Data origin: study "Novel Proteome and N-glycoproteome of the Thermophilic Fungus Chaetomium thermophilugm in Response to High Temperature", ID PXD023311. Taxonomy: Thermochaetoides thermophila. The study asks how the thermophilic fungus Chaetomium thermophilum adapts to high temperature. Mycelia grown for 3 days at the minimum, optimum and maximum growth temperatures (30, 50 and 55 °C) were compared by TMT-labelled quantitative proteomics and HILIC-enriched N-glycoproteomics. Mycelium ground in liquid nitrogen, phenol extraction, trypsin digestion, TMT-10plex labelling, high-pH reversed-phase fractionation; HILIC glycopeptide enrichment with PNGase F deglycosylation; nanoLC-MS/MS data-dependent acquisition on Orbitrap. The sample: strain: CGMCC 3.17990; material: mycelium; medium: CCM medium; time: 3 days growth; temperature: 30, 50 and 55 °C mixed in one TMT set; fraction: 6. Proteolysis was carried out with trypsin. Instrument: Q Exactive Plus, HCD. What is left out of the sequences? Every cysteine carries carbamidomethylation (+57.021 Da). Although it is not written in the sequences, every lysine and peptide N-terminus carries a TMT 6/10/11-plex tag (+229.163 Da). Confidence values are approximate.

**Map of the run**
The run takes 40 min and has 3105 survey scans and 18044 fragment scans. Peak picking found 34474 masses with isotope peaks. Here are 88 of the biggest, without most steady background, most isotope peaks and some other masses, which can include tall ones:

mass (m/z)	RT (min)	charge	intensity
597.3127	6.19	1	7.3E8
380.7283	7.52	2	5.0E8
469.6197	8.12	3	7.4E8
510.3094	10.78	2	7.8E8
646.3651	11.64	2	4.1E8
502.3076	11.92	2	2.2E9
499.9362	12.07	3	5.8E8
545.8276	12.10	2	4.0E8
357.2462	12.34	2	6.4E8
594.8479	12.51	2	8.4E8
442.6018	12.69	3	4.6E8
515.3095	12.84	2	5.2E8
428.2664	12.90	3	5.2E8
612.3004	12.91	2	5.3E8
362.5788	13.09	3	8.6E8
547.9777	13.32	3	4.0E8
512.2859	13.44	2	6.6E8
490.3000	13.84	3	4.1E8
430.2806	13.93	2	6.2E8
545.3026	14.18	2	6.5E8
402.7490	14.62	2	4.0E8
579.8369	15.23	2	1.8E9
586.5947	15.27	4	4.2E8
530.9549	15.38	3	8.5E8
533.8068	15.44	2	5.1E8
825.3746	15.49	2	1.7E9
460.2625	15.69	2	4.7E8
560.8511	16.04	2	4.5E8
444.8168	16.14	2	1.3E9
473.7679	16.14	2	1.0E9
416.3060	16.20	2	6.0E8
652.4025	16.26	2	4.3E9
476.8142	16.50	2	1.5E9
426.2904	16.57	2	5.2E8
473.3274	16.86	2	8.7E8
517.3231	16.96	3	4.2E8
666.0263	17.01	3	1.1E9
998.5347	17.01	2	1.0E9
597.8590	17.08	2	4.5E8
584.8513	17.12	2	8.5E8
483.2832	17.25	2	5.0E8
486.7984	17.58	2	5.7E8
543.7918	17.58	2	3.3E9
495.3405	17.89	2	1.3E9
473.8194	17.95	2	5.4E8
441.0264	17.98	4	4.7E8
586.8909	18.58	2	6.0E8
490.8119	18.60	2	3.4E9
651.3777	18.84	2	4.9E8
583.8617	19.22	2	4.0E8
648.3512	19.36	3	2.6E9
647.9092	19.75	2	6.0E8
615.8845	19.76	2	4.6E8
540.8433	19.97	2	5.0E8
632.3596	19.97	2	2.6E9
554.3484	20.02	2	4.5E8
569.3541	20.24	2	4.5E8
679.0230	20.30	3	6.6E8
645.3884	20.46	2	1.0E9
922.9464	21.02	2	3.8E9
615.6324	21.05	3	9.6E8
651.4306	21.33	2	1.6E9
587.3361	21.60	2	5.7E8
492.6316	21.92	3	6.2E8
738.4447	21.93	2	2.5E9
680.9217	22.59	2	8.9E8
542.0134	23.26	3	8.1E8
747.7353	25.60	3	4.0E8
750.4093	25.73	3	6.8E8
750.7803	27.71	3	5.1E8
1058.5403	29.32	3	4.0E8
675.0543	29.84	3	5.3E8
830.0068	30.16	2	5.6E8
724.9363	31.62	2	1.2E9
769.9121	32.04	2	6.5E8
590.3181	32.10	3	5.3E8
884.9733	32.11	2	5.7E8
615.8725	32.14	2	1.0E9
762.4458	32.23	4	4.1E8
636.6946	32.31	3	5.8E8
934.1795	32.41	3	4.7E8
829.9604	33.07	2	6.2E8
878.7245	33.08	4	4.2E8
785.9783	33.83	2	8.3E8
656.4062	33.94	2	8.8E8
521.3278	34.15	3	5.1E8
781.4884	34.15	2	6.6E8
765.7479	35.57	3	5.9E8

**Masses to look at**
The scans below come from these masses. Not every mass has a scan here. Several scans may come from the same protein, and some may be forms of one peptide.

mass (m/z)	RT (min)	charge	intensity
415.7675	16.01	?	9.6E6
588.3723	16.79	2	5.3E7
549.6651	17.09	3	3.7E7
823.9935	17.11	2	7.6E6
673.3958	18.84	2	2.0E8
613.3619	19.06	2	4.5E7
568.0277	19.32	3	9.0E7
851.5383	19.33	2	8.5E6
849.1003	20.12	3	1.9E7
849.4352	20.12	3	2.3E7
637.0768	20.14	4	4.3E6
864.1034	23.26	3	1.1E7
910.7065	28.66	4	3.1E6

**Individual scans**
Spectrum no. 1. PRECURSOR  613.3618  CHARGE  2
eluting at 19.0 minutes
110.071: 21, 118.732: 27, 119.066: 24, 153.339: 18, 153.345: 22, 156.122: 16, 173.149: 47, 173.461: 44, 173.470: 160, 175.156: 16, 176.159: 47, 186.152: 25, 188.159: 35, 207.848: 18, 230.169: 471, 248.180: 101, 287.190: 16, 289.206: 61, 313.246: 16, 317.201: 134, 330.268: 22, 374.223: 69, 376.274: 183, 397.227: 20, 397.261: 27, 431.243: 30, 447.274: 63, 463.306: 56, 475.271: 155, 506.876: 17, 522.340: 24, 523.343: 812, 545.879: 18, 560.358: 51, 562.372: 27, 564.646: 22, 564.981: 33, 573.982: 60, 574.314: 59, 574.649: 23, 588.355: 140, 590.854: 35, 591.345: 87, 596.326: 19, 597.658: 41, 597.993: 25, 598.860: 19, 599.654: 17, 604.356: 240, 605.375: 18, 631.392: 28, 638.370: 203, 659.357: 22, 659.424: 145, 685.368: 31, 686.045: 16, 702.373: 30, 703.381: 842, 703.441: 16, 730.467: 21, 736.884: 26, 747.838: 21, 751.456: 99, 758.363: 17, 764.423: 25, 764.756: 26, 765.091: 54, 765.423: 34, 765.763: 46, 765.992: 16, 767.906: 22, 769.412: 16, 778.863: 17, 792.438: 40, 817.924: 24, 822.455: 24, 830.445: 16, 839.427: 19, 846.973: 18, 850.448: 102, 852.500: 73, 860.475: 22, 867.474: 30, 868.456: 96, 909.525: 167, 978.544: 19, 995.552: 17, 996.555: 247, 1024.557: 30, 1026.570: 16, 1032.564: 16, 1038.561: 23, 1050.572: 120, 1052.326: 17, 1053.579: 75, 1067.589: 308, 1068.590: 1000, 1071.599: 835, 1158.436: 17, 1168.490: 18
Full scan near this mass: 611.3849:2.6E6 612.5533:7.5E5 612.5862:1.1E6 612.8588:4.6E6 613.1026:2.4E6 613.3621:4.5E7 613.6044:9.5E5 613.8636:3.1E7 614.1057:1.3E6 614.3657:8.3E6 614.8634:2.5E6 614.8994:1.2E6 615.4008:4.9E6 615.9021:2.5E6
Peak labels:
y1+ 376.274
y2+ 523.343
y3+ 638.370
y4+ 751.456
y5+ 852.500
y6+ 909.525
b1+ 317.201
b2+ 374.223
b3+ 475.271
b4+ 588.355
b5+ 703.381
b6+ 850.448
b5-H2O+ 685.368
a1+ 289.206
a3+ 447.274
a4+ 560.358
a6+ 822.455
precursor-H2O++ 604.356
intact tag 230.169
Putative IDs:
* SGTIDFK (confidence 99%)

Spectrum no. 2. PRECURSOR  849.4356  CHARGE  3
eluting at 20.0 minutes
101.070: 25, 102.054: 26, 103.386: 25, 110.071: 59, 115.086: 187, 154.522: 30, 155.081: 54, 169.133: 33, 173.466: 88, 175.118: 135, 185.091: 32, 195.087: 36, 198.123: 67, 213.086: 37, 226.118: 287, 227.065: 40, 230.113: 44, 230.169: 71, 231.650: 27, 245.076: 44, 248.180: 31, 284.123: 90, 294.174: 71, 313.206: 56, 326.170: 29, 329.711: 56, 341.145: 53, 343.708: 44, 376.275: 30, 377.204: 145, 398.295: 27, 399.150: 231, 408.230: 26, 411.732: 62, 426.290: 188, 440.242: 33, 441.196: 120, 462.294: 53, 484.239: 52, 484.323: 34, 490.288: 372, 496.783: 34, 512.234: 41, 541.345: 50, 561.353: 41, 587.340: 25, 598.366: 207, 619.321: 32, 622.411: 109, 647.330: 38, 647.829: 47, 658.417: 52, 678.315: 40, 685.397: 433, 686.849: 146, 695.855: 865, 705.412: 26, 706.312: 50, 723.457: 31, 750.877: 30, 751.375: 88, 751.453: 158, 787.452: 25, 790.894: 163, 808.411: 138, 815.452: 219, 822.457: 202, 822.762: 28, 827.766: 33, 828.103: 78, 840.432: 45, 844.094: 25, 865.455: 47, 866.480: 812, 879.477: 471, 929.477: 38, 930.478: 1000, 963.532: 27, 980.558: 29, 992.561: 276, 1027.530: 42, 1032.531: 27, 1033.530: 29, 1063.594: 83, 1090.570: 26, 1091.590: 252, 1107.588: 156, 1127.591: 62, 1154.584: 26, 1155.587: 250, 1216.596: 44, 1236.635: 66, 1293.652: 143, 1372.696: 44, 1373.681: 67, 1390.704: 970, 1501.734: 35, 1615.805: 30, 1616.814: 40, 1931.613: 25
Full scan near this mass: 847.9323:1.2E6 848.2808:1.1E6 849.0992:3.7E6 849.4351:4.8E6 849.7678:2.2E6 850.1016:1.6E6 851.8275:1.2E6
Peak labels:
y1+ 175.118
y4+ 484.323
y5+ 541.345
y6+ 598.366
y7+ 685.397
y8+ 822.457
y8++ 411.732
y9+ 879.477
y9++ 440.242
y10+ 992.561
y10++ 496.783
y11+ 1107.588
y12+ 1236.635
y13+ 1293.652
y13++ 647.330
y14+ 1390.704
y14++ 695.855
y16+ 1615.805
y16++ 808.411
b1+ 377.204
b2+ 490.288
b3+ 587.340
b5+ 815.452
b6+ 930.478
b7+ 1027.530
b8+ 1155.587
y11-NH3+ 1090.570
y14-H2O+ 1372.696
y14-NH3+ 1373.681
y14-H2O++ 686.849
y15-NH3+ 1501.734
y15-H2O++ 750.877
y15-NH3++ 751.375
b2-CH4SO+ 426.290
b4-CH4SO+ 622.411
b5-CH4SO+ 751.453
b6-CH4SO+ 866.480
b7-CH4SO+ 963.532
b8-CH4SO+ 1091.590
a2+ 462.294
a5+ 787.452
a8+ 1127.591
precursor-CH4SO+++ 827.766
internal-PG 155.081
internal-DP-CO 185.091
internal-GH 195.087
internal-PQ-CO 198.123
internal-DP 213.086
internal-PQ 226.118
internal-ED-H2O 227.065
internal-ED 245.076
internal-PGE 284.123
internal-PVE 326.170
internal-DPQ 341.145
internal-PGED 399.150
internal-PVED 441.196
internal-PGEDL 512.234
imm Q 101.070
imm E 102.054
imm H 110.071
intact tag 230.169
y13++ 13C 647.829
precursor-CH4SO+++ 13C 828.103
y16+ 13C 1616.814
Putative IDs:
* M[Oxidation]LPVEDPQPGEDLGHSGGPLVR via the M+1 peak (confidence 99%)

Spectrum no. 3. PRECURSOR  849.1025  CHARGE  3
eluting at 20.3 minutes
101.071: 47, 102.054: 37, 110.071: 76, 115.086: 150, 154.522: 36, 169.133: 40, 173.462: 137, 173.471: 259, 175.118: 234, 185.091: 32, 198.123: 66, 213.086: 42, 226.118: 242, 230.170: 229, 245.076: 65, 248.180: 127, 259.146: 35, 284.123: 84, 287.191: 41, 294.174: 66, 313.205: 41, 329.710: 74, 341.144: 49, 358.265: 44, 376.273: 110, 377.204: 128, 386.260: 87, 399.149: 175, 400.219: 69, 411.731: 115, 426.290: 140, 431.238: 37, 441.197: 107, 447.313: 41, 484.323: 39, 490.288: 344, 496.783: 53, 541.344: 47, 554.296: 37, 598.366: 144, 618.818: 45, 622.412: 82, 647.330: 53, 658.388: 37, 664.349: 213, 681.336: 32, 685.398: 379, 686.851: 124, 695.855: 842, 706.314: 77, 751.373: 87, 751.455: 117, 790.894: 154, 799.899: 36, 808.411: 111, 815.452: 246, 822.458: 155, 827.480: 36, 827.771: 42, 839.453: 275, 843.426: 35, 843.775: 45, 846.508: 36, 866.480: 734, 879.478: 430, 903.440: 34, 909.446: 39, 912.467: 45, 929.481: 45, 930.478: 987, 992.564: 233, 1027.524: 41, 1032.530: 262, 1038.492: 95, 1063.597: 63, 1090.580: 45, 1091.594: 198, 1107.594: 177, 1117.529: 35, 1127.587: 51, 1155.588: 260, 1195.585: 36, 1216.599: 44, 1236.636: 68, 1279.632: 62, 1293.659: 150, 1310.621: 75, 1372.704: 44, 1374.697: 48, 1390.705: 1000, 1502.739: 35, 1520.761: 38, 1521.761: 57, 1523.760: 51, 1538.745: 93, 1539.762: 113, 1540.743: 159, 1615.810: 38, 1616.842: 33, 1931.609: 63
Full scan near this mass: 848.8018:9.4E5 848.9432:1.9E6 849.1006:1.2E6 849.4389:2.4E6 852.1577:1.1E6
Peak labels:
y1+ 175.118
y4+ 484.323
y5+ 541.344
y6+ 598.366
y7+ 685.398
y8+ 822.458
y8++ 411.731
y9+ 879.478
y10+ 992.564
y10++ 496.783
y11+ 1107.594
y11++ 554.296
y12+ 1236.636
y12++ 618.818
y13+ 1293.659
y13++ 647.330
y14+ 1390.705
y14++ 695.855
y16+ 1615.810
y16++ 808.411
b1+ 377.204
b2+ 490.288
b5+ 815.452
b6+ 930.478
b7+ 1027.524
b8+ 1155.588
y9-H2O++ 431.238
y14-H2O+ 1372.704
y14-H2O++ 686.851
y15-NH3++ 751.373
y16-NH3++ 799.899
b2-CH4SO+ 426.290
b4-CH4SO+ 622.412
b5-CH4SO+ 751.455
b6-CH4SO+ 866.480
b6-H2O+ 912.467
b8-CH4SO+ 1091.594
a8+ 1127.587
precursor-CH4SO+++ 827.771
precursor-NH3+++ 843.426
internal-DP-CO 185.091
internal-PQ-CO 198.123
internal-DP 213.086
internal-PQ 226.118
internal-ED 245.076
internal-PGE 284.123
internal-DPQ 341.144
internal-PGED 399.149
internal-PVED 441.197
imm Q 101.071
imm E 102.054
imm H 110.071
intact tag 230.170
Putative IDs:
* M[Oxidation]LPVEDPQPGEDLGHSGGPLVR (confidence 99%)

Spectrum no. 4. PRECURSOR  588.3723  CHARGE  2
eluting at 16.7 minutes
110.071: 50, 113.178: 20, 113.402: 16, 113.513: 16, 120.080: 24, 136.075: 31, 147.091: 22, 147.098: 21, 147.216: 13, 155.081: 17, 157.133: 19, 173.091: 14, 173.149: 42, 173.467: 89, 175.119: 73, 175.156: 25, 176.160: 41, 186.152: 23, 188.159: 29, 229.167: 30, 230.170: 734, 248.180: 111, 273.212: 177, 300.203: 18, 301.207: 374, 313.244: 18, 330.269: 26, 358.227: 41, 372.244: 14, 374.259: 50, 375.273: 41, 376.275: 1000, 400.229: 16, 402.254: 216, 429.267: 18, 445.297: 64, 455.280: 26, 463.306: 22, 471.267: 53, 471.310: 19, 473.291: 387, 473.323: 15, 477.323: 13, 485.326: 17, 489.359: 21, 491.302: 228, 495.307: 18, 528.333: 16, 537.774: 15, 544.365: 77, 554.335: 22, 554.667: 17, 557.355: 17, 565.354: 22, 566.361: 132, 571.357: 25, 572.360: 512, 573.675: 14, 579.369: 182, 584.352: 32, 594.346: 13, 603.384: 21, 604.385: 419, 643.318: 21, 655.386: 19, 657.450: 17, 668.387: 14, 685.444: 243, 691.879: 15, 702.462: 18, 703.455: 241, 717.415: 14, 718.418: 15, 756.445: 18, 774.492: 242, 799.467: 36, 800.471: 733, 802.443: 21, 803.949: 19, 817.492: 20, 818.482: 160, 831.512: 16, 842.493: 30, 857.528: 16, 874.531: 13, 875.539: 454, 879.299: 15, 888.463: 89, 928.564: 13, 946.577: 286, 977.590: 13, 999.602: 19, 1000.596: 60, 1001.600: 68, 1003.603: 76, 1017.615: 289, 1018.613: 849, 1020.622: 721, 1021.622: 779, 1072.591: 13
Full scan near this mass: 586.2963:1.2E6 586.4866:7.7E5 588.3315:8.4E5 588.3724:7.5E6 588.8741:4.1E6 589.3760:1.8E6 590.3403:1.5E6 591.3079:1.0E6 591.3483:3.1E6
Peak labels:
y1+ 376.275
y2+ 491.302
y3+ 604.385
y4+ 703.455
y5+ 774.492
y6+ 875.539
b1+ 301.207
b2+ 402.254
b3+ 473.291
b4+ 572.360
b5+ 685.444
b6+ 800.471
y6-H2O+ 857.528
y6-H2O++ 429.267
b3-H2O+ 455.280
a1+ 273.212
a2+ 374.259
a3+ 445.297
a4+ 544.365
a5+ 657.450
precursor-H2O++ 579.369
internal-TA-H2O 155.081
internal-TA 173.091
intact tag 230.170
Putative IDs:
* ATAVLDK (confidence 99%)

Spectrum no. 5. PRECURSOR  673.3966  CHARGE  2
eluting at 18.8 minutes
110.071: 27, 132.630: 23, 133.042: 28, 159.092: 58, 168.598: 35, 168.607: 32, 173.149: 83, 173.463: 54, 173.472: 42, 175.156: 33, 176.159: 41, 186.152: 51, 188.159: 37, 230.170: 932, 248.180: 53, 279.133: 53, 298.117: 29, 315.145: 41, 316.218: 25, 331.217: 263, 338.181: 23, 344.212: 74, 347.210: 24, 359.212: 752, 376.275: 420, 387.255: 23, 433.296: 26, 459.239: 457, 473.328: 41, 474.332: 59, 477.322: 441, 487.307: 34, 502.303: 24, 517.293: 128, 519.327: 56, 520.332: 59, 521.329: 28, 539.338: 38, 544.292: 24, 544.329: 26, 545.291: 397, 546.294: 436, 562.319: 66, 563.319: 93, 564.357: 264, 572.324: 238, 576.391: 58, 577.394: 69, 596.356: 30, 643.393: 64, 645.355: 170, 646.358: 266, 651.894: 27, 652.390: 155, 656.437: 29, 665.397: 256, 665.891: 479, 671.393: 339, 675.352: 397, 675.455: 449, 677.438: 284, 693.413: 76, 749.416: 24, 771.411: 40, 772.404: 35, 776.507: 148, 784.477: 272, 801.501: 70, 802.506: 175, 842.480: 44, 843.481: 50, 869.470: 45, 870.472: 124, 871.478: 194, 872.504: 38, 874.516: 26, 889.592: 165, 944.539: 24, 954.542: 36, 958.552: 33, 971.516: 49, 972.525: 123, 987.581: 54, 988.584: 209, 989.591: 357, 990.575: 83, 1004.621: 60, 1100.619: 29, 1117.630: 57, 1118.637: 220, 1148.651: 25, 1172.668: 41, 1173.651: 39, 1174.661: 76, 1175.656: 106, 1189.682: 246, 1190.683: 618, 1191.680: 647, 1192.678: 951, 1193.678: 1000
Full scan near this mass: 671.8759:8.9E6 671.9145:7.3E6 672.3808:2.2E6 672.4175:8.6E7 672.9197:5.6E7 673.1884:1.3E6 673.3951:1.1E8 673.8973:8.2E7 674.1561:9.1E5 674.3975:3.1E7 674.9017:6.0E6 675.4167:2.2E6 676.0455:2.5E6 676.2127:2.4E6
Peak labels:
y1+ 376.275
y2+ 477.322
y3+ 576.391
y5+ 801.501
y6+ 987.581
b1+ 359.212
b2+ 545.291
b5+ 869.470
y5-NH3+ 784.477
a1+ 331.217
a2+ 517.293
a3+ 645.355
imm W 159.092
intact tag 230.170
Putative IDs:
* EWQPVTK (confidence 95%)

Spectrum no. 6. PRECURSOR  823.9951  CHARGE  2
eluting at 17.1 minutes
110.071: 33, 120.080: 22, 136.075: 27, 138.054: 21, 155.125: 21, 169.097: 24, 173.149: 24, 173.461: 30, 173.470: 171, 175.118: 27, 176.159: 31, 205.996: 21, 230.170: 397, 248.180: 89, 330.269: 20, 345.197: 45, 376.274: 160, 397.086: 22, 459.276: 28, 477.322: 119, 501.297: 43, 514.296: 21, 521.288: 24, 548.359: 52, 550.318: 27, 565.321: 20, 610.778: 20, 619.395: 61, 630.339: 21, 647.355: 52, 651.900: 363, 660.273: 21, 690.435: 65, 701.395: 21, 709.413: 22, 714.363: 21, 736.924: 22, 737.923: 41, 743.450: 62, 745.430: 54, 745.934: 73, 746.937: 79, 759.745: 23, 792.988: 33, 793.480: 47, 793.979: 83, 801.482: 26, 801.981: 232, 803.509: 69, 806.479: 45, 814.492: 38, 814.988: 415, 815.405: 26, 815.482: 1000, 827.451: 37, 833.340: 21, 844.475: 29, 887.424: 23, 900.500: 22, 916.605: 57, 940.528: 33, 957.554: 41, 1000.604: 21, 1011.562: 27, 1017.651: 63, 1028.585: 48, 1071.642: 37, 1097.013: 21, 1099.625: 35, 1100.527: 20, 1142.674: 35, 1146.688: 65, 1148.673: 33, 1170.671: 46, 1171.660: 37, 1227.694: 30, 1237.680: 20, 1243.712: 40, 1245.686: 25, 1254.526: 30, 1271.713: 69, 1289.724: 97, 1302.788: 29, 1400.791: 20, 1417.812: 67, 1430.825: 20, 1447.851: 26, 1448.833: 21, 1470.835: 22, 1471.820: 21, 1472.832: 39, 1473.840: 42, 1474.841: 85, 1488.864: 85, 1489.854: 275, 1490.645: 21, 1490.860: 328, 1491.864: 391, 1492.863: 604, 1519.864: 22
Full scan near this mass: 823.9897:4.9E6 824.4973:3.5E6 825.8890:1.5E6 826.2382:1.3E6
Peak labels:
y1+ 376.274
y2+ 477.322
y3+ 548.359
y4+ 619.395
y5+ 690.435
y6+ 803.509
y7+ 916.605
y8+ 1017.651
y9+ 1146.688
y10+ 1302.788
y10++ 651.900
b1+ 345.197
b2+ 501.297
b3+ 630.339
b5+ 844.475
b6+ 957.554
b7+ 1028.585
b8+ 1099.625
b8++ 550.318
b9+ 1170.671
b10+ 1271.713
b4-NH3+ 714.363
b5-NH3+ 827.451
b6-NH3+ 940.528
b7-NH3+ 1011.562
a9+ 1142.674
a10+ 1243.712
precursor-H2O++ 814.988
precursor-NH3++ 815.482
intact tag 230.170
Putative IDs:
* DRETILAAATK (confidence 99%)

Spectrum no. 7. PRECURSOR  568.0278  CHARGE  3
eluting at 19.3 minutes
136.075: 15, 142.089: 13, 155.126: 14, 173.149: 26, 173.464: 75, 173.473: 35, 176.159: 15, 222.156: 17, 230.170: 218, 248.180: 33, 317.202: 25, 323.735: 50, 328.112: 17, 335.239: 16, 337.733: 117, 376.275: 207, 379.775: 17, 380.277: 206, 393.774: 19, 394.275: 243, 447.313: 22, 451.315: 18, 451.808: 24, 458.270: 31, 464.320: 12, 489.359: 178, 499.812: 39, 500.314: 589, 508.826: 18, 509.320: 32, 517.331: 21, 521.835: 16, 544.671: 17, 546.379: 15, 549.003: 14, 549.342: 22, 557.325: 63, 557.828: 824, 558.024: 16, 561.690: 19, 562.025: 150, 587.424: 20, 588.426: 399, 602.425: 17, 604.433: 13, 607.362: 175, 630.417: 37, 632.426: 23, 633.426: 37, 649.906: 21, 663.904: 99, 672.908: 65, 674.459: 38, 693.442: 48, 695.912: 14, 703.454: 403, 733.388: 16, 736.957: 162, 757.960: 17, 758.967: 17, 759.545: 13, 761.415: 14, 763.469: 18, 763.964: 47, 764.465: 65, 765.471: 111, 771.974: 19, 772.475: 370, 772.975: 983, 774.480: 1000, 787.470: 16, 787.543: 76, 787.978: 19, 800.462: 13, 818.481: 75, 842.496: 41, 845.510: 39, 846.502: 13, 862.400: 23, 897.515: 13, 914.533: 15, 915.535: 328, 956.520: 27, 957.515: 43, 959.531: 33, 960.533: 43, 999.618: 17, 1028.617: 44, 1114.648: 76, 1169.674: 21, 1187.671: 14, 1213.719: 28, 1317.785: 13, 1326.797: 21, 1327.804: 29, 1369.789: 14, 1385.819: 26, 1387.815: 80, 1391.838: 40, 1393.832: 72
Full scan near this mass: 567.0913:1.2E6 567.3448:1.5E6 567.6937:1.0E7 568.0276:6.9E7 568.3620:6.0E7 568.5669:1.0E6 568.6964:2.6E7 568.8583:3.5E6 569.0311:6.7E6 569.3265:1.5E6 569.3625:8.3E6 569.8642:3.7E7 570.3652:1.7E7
Peak labels:
y1+ 376.275
y2+ 489.359
y3+ 588.426
y4+ 703.454
y5+ 818.481
y6+ 915.535
y6++ 458.270
y7+ 1028.617
y8++ 693.442
b1+ 317.202
b2+ 674.459
b2++ 337.733
b3+ 787.543
b3++ 394.275
b5+ 999.618
b5++ 500.314
b6+ 1114.648
b6++ 557.828
b7+ 1213.719
b7++ 607.362
b8+ 1326.797
b8++ 663.904
y5-H2O+ 800.462
y6-H2O+ 897.515
a3+ 759.545
precursor-H2O+++ 562.025
internal-PDD 328.112
intact tag 230.170
b8+ 13C 1327.804
Putative IDs:
* SKLPDDVLK (confidence 99%)

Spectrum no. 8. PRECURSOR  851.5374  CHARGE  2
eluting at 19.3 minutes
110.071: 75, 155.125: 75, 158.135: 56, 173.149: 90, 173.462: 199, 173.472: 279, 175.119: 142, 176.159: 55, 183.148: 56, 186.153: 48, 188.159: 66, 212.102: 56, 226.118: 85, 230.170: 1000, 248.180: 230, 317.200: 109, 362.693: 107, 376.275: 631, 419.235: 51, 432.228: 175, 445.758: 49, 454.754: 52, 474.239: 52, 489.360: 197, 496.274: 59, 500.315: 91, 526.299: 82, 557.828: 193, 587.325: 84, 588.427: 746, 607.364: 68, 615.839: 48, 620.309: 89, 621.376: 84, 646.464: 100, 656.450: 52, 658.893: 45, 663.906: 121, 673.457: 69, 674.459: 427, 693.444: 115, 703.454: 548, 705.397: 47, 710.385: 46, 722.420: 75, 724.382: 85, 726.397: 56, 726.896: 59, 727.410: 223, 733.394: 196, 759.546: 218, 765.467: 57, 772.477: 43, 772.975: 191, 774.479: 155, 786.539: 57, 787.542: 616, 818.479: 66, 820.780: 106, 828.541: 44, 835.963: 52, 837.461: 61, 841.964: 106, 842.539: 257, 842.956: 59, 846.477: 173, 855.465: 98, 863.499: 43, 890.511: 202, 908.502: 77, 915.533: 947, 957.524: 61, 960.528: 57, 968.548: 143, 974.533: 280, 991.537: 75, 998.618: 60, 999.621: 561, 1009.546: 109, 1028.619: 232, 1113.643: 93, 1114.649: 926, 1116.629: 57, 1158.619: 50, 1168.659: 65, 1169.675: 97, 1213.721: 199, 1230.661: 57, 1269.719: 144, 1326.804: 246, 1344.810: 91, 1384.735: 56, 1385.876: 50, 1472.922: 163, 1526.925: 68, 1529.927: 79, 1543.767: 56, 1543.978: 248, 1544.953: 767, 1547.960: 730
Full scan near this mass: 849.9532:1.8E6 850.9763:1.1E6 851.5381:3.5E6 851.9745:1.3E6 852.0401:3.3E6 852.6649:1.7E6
The same neutral mass as scan 7, at another charge and at about the same time. Recurring here: scan 7's y1+, y2+, y3+, y4+, y5+, y6+, y7+ and y8++.
Peak labels:
y1+ 376.275
y2+ 489.360
y3+ 588.427
y4+ 703.454
y5+ 818.479
y6+ 915.533
y7+ 1028.619
y8+ 1385.876
y8++ 693.444
b1+ 317.200
b2+ 674.459
b3+ 787.542
b5+ 999.621
b5++ 500.315
b6+ 1114.649
b6++ 557.828
b7+ 1213.721
b7++ 607.364
b8+ 1326.804
b8++ 663.906
b2-H2O+ 656.450
a2+ 646.464
a3+ 759.546
precursor-H2O++ 842.539
intact tag 230.170
Putative IDs:
* SKLPDDVLK (confidence 99%)

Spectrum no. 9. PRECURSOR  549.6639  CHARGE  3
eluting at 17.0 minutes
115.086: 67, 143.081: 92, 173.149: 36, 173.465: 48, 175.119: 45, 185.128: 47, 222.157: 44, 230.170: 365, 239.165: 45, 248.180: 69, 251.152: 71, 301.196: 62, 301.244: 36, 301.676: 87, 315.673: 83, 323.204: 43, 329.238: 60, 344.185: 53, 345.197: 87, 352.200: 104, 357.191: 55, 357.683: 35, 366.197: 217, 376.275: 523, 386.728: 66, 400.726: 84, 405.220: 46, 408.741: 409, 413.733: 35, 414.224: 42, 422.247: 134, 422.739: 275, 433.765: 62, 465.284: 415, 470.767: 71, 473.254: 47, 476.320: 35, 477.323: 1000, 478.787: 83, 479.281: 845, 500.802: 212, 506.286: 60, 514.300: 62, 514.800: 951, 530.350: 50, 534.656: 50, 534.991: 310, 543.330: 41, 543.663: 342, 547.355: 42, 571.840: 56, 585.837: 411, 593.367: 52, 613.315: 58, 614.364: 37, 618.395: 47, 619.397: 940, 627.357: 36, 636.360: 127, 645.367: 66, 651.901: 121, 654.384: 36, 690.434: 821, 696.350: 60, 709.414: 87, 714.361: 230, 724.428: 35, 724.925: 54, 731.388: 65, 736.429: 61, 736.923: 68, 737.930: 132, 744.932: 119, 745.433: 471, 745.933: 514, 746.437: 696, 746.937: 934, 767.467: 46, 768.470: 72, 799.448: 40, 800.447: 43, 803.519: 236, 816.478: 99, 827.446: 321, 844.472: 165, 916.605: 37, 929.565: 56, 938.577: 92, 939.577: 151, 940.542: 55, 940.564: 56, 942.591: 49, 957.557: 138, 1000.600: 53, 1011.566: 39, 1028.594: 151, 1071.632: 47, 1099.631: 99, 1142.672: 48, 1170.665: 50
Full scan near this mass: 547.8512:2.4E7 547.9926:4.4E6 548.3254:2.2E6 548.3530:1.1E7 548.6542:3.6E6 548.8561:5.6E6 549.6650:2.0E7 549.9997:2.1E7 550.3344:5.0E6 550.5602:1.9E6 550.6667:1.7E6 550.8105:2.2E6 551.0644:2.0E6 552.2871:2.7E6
Same neutral mass as scan 6, at another charge and at about the same time. The peaks in common include scan 6's b9+, y1+, y2+, y4+, y5+, y6+, y7+ and y10++.
Peak labels:
y1+ 376.275
y2+ 477.323
y2++ 239.165
y4+ 619.397
y5+ 690.434
y6+ 803.519
y7+ 916.605
y10++ 651.901
b1+ 345.197
b2++ 251.152
b3++ 315.673
b4+ 731.388
b4++ 366.197
b5+ 844.472
b5++ 422.739
b6+ 957.557
b6++ 479.281
b7+ 1028.594
b7++ 514.800
b8+ 1099.631
b9+ 1170.665
b9++ 585.837
b10++ 636.360
y3-H2O+ 530.350
y4-H2O++ 301.196
b3-NH3+ 613.315
b4-NH3+ 714.361
b4-H2O++ 357.191
b4-NH3++ 357.683
b5-NH3+ 827.446
b5-H2O++ 413.733
b5-NH3++ 414.224
b6-NH3++ 470.767
b7-NH3+ 1011.566
b7-NH3++ 506.286
b10-H2O++ 627.357
a5+ 816.478
a6+ 929.565
a7+ 1000.600
a8+ 1071.632
a9+ 1142.672
precursor-H2O+++ 543.663
internal-AA-CO 115.086
internal-AA 143.081
internal-LA 185.128
intact tag 230.170
Putative IDs:
* DRETILAAATK (confidence 99%)

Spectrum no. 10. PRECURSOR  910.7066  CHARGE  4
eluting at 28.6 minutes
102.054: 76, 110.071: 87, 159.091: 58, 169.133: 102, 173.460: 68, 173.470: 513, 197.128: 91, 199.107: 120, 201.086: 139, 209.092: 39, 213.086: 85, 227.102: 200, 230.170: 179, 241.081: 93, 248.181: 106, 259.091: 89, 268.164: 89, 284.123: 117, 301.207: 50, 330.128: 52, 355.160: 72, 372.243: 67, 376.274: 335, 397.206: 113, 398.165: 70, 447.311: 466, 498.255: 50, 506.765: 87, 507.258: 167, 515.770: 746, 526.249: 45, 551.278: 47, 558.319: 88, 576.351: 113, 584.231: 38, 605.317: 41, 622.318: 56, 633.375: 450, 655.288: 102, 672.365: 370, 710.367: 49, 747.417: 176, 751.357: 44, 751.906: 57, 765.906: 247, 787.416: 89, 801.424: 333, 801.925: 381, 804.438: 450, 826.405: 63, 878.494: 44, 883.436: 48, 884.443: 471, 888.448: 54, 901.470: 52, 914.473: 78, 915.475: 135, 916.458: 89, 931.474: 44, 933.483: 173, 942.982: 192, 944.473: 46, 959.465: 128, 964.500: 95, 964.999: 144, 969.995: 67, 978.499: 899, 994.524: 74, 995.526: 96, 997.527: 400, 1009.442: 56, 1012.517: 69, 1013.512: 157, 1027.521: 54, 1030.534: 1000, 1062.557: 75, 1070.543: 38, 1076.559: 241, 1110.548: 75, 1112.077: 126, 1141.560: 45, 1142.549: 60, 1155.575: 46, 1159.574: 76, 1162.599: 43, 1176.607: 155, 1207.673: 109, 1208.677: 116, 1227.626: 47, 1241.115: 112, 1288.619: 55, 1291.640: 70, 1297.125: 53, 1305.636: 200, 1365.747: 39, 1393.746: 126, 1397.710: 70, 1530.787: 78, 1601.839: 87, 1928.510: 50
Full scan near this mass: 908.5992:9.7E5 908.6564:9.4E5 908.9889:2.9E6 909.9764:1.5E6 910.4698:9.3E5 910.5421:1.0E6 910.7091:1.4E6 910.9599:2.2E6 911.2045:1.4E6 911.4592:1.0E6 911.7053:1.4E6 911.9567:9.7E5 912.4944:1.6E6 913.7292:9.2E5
Peak labels:
y1+ 376.274
y2+ 447.311
y3+ 576.351
y4+ 633.375
y5+ 747.417
y6+ 804.438
y7+ 933.483
y8+ 1030.534
y8++ 515.770
y9+ 1159.574
y10+ 1288.619
b1+ 301.207
b2+ 372.243
b3+ 558.319
b4+ 672.365
b6+ 884.443
b7+ 997.527
b9+ 1207.673
b10+ 1393.746
b11++ 765.906
b12+ 1601.839
b12++ 801.424
b14++ 914.473
b15++ 942.982
b16++ 978.499
b18++ 1076.559
b19++ 1112.077
b20++ 1176.607
b21++ 1241.115
b22++ 1305.636
y6-NH3+ 787.416
y7-H2O+ 915.475
y7-NH3+ 916.458
y8-H2O+ 1012.517
y8-NH3+ 1013.512
y8-H2O++ 506.765
y8-NH3++ 507.258
y9-H2O+ 1141.560
y9-NH3+ 1142.549
b16-NH3++ 969.995
b22-NH3++ 1297.125
a10+ 1365.747
internal-PV-CO 169.133
internal-PV 197.128
internal-PE-CO 199.107
internal-AE 201.086
internal-PE-H2O 209.092
internal-PD 213.086
internal-PE 227.102
internal-EE-H2O 241.081
internal-EE 259.091
internal-APV 268.164
internal-PEG 284.123
internal-AEE 330.128
internal-APEG 355.160
internal-PVAE 397.206
internal-PEGN 398.165
internal-PVAEE 526.249
internal-PEGAPV 551.278
internal-PEGNGE 584.231
internal-PLWHA 605.317
internal-PVAEEE 655.288
imm E 102.054
imm H 110.071
imm W 159.091
intact tag 230.170
b12++ 13C 801.925
b9+ 13C 1208.677
Putative IDs:
* AAWNPDLPLWHAPEGAPVAEEEPEGNGEAK (confidence 99%)

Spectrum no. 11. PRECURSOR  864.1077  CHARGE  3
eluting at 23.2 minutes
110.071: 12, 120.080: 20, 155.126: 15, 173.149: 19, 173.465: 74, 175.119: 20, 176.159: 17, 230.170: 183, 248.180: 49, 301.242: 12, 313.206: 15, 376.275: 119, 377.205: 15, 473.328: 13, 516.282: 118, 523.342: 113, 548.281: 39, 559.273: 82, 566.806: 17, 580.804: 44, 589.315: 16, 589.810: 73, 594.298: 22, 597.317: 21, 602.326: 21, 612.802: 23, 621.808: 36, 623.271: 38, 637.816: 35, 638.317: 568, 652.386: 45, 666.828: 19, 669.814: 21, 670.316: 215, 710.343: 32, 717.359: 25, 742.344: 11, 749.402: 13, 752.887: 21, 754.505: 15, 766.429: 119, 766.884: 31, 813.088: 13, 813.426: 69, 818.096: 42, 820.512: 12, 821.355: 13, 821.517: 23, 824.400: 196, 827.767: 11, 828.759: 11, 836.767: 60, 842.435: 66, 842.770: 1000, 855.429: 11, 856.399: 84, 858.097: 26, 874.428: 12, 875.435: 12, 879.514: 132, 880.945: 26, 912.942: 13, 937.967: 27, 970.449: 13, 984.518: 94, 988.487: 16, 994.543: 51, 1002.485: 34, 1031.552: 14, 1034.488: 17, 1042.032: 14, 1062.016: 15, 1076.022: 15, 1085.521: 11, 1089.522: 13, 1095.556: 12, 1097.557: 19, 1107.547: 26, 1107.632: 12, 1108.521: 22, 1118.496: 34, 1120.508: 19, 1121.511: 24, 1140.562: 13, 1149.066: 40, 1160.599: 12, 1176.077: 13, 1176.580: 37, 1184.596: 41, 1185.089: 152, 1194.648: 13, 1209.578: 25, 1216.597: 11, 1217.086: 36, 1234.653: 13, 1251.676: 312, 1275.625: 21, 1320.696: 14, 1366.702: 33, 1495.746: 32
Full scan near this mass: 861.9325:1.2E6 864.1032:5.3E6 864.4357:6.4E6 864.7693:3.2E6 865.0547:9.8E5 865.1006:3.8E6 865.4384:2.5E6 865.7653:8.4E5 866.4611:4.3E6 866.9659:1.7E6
Peak labels:
y1+ 376.275
y2+ 523.342
y3+ 652.386
y4+ 766.429
y5+ 879.514
y6+ 994.543
y7+ 1107.632
y8+ 1194.648
y9+ 1251.676
y10+ 1366.702
y11+ 1495.746
y13++ 984.518
y14++ 1042.032
y15++ 1107.547
b1+ 377.205
b3+ 623.271
b5+ 1095.556
b5++ 548.281
b6++ 612.802
b7++ 670.316
b9++ 742.344
b11++ 856.399
b12++ 912.942
b14++ 1034.488
y4-NH3+ 749.402
y8-NH3++ 589.315
y9-NH3+ 1234.653
b3-CH4SO+ 559.273
b5-CH4SO+ 1031.552
b6-CH4SO+ 1160.599
b7-CH4SO+ 1275.625
precursor-CH4SO+++ 842.770
precursor-H2O+++ 858.097
internal-DKDE 717.359
imm F 120.080
intact tag 230.170
Putative IDs:
* M[Oxidation]MDKDEN[Deamidated]GSLDINEFK (confidence 90%)

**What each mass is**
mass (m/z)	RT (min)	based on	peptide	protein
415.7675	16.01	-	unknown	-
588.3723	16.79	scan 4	ATAVLDK	Thioesterase domain-containing protein (G0S966)
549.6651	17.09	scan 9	DRETILAAATK	Pantoate--beta-alanine ligase (G0S4J3)
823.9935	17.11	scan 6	DRETILAAATK	Pantoate--beta-alanine ligase (G0S4J3)
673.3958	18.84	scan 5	EWQPVTK	Small ribosomal subunit protein uS5 (G0SAV4)
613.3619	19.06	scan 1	SGTIDFK	Calcium-binding protein NCS-1 (G0S3P8)
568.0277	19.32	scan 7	SKLPDDVLK	Calcium-binding protein NCS-1 (G0S3P8)
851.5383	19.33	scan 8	SKLPDDVLK	Calcium-binding protein NCS-1 (G0S3P8)
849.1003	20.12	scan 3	M[Oxidation]LPVEDPQPGEDLGHSGGPLVR	Pantoate--beta-alanine ligase (G0S4J3)
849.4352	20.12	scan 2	M[Oxidation]LPVEDPQPGEDLGHSGGPLVR via the M+1 peak	Pantoate--beta-alanine ligase (G0S4J3)
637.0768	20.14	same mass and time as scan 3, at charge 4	M[Oxidation]LPVEDPQPGEDLGHSGGPLVR	Pantoate--beta-alanine ligase (G0S4J3)
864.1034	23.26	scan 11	M[Oxidation]MDKDEN[Deamidated]GSLDINEFK	Calcium-binding protein NCS-1 (G0S3P8)
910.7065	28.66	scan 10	AAWNPDLPLWHAPEGAPVAEEEPEGNGEAK	Thioesterase domain-containing protein (G0S966)

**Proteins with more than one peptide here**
- Scans 1, 7, 8 and 11: 3 peptides of Calcium-binding protein NCS-1 (CTHT_0030160, G0S3P8, Chaetomium thermophilum). These scans cover residues 8-16, 79-85 and 157-172 of its 192 residues.
- Scans 2, 3, 6 and 9: 2 peptides of Pantoate--beta-alanine ligase (CTHT_0031170, G0S4J3, Chaetomium thermophilum). These scans cover residues 261-271 and 324-345 of its 356 residues.
- Scans 4 and 10: 2 peptides of Thioesterase domain-containing protein (CTHT_0044730, G0S966, Chaetomium thermophilum). These scans cover residues 107-113 and 144-173 of its 175 residues.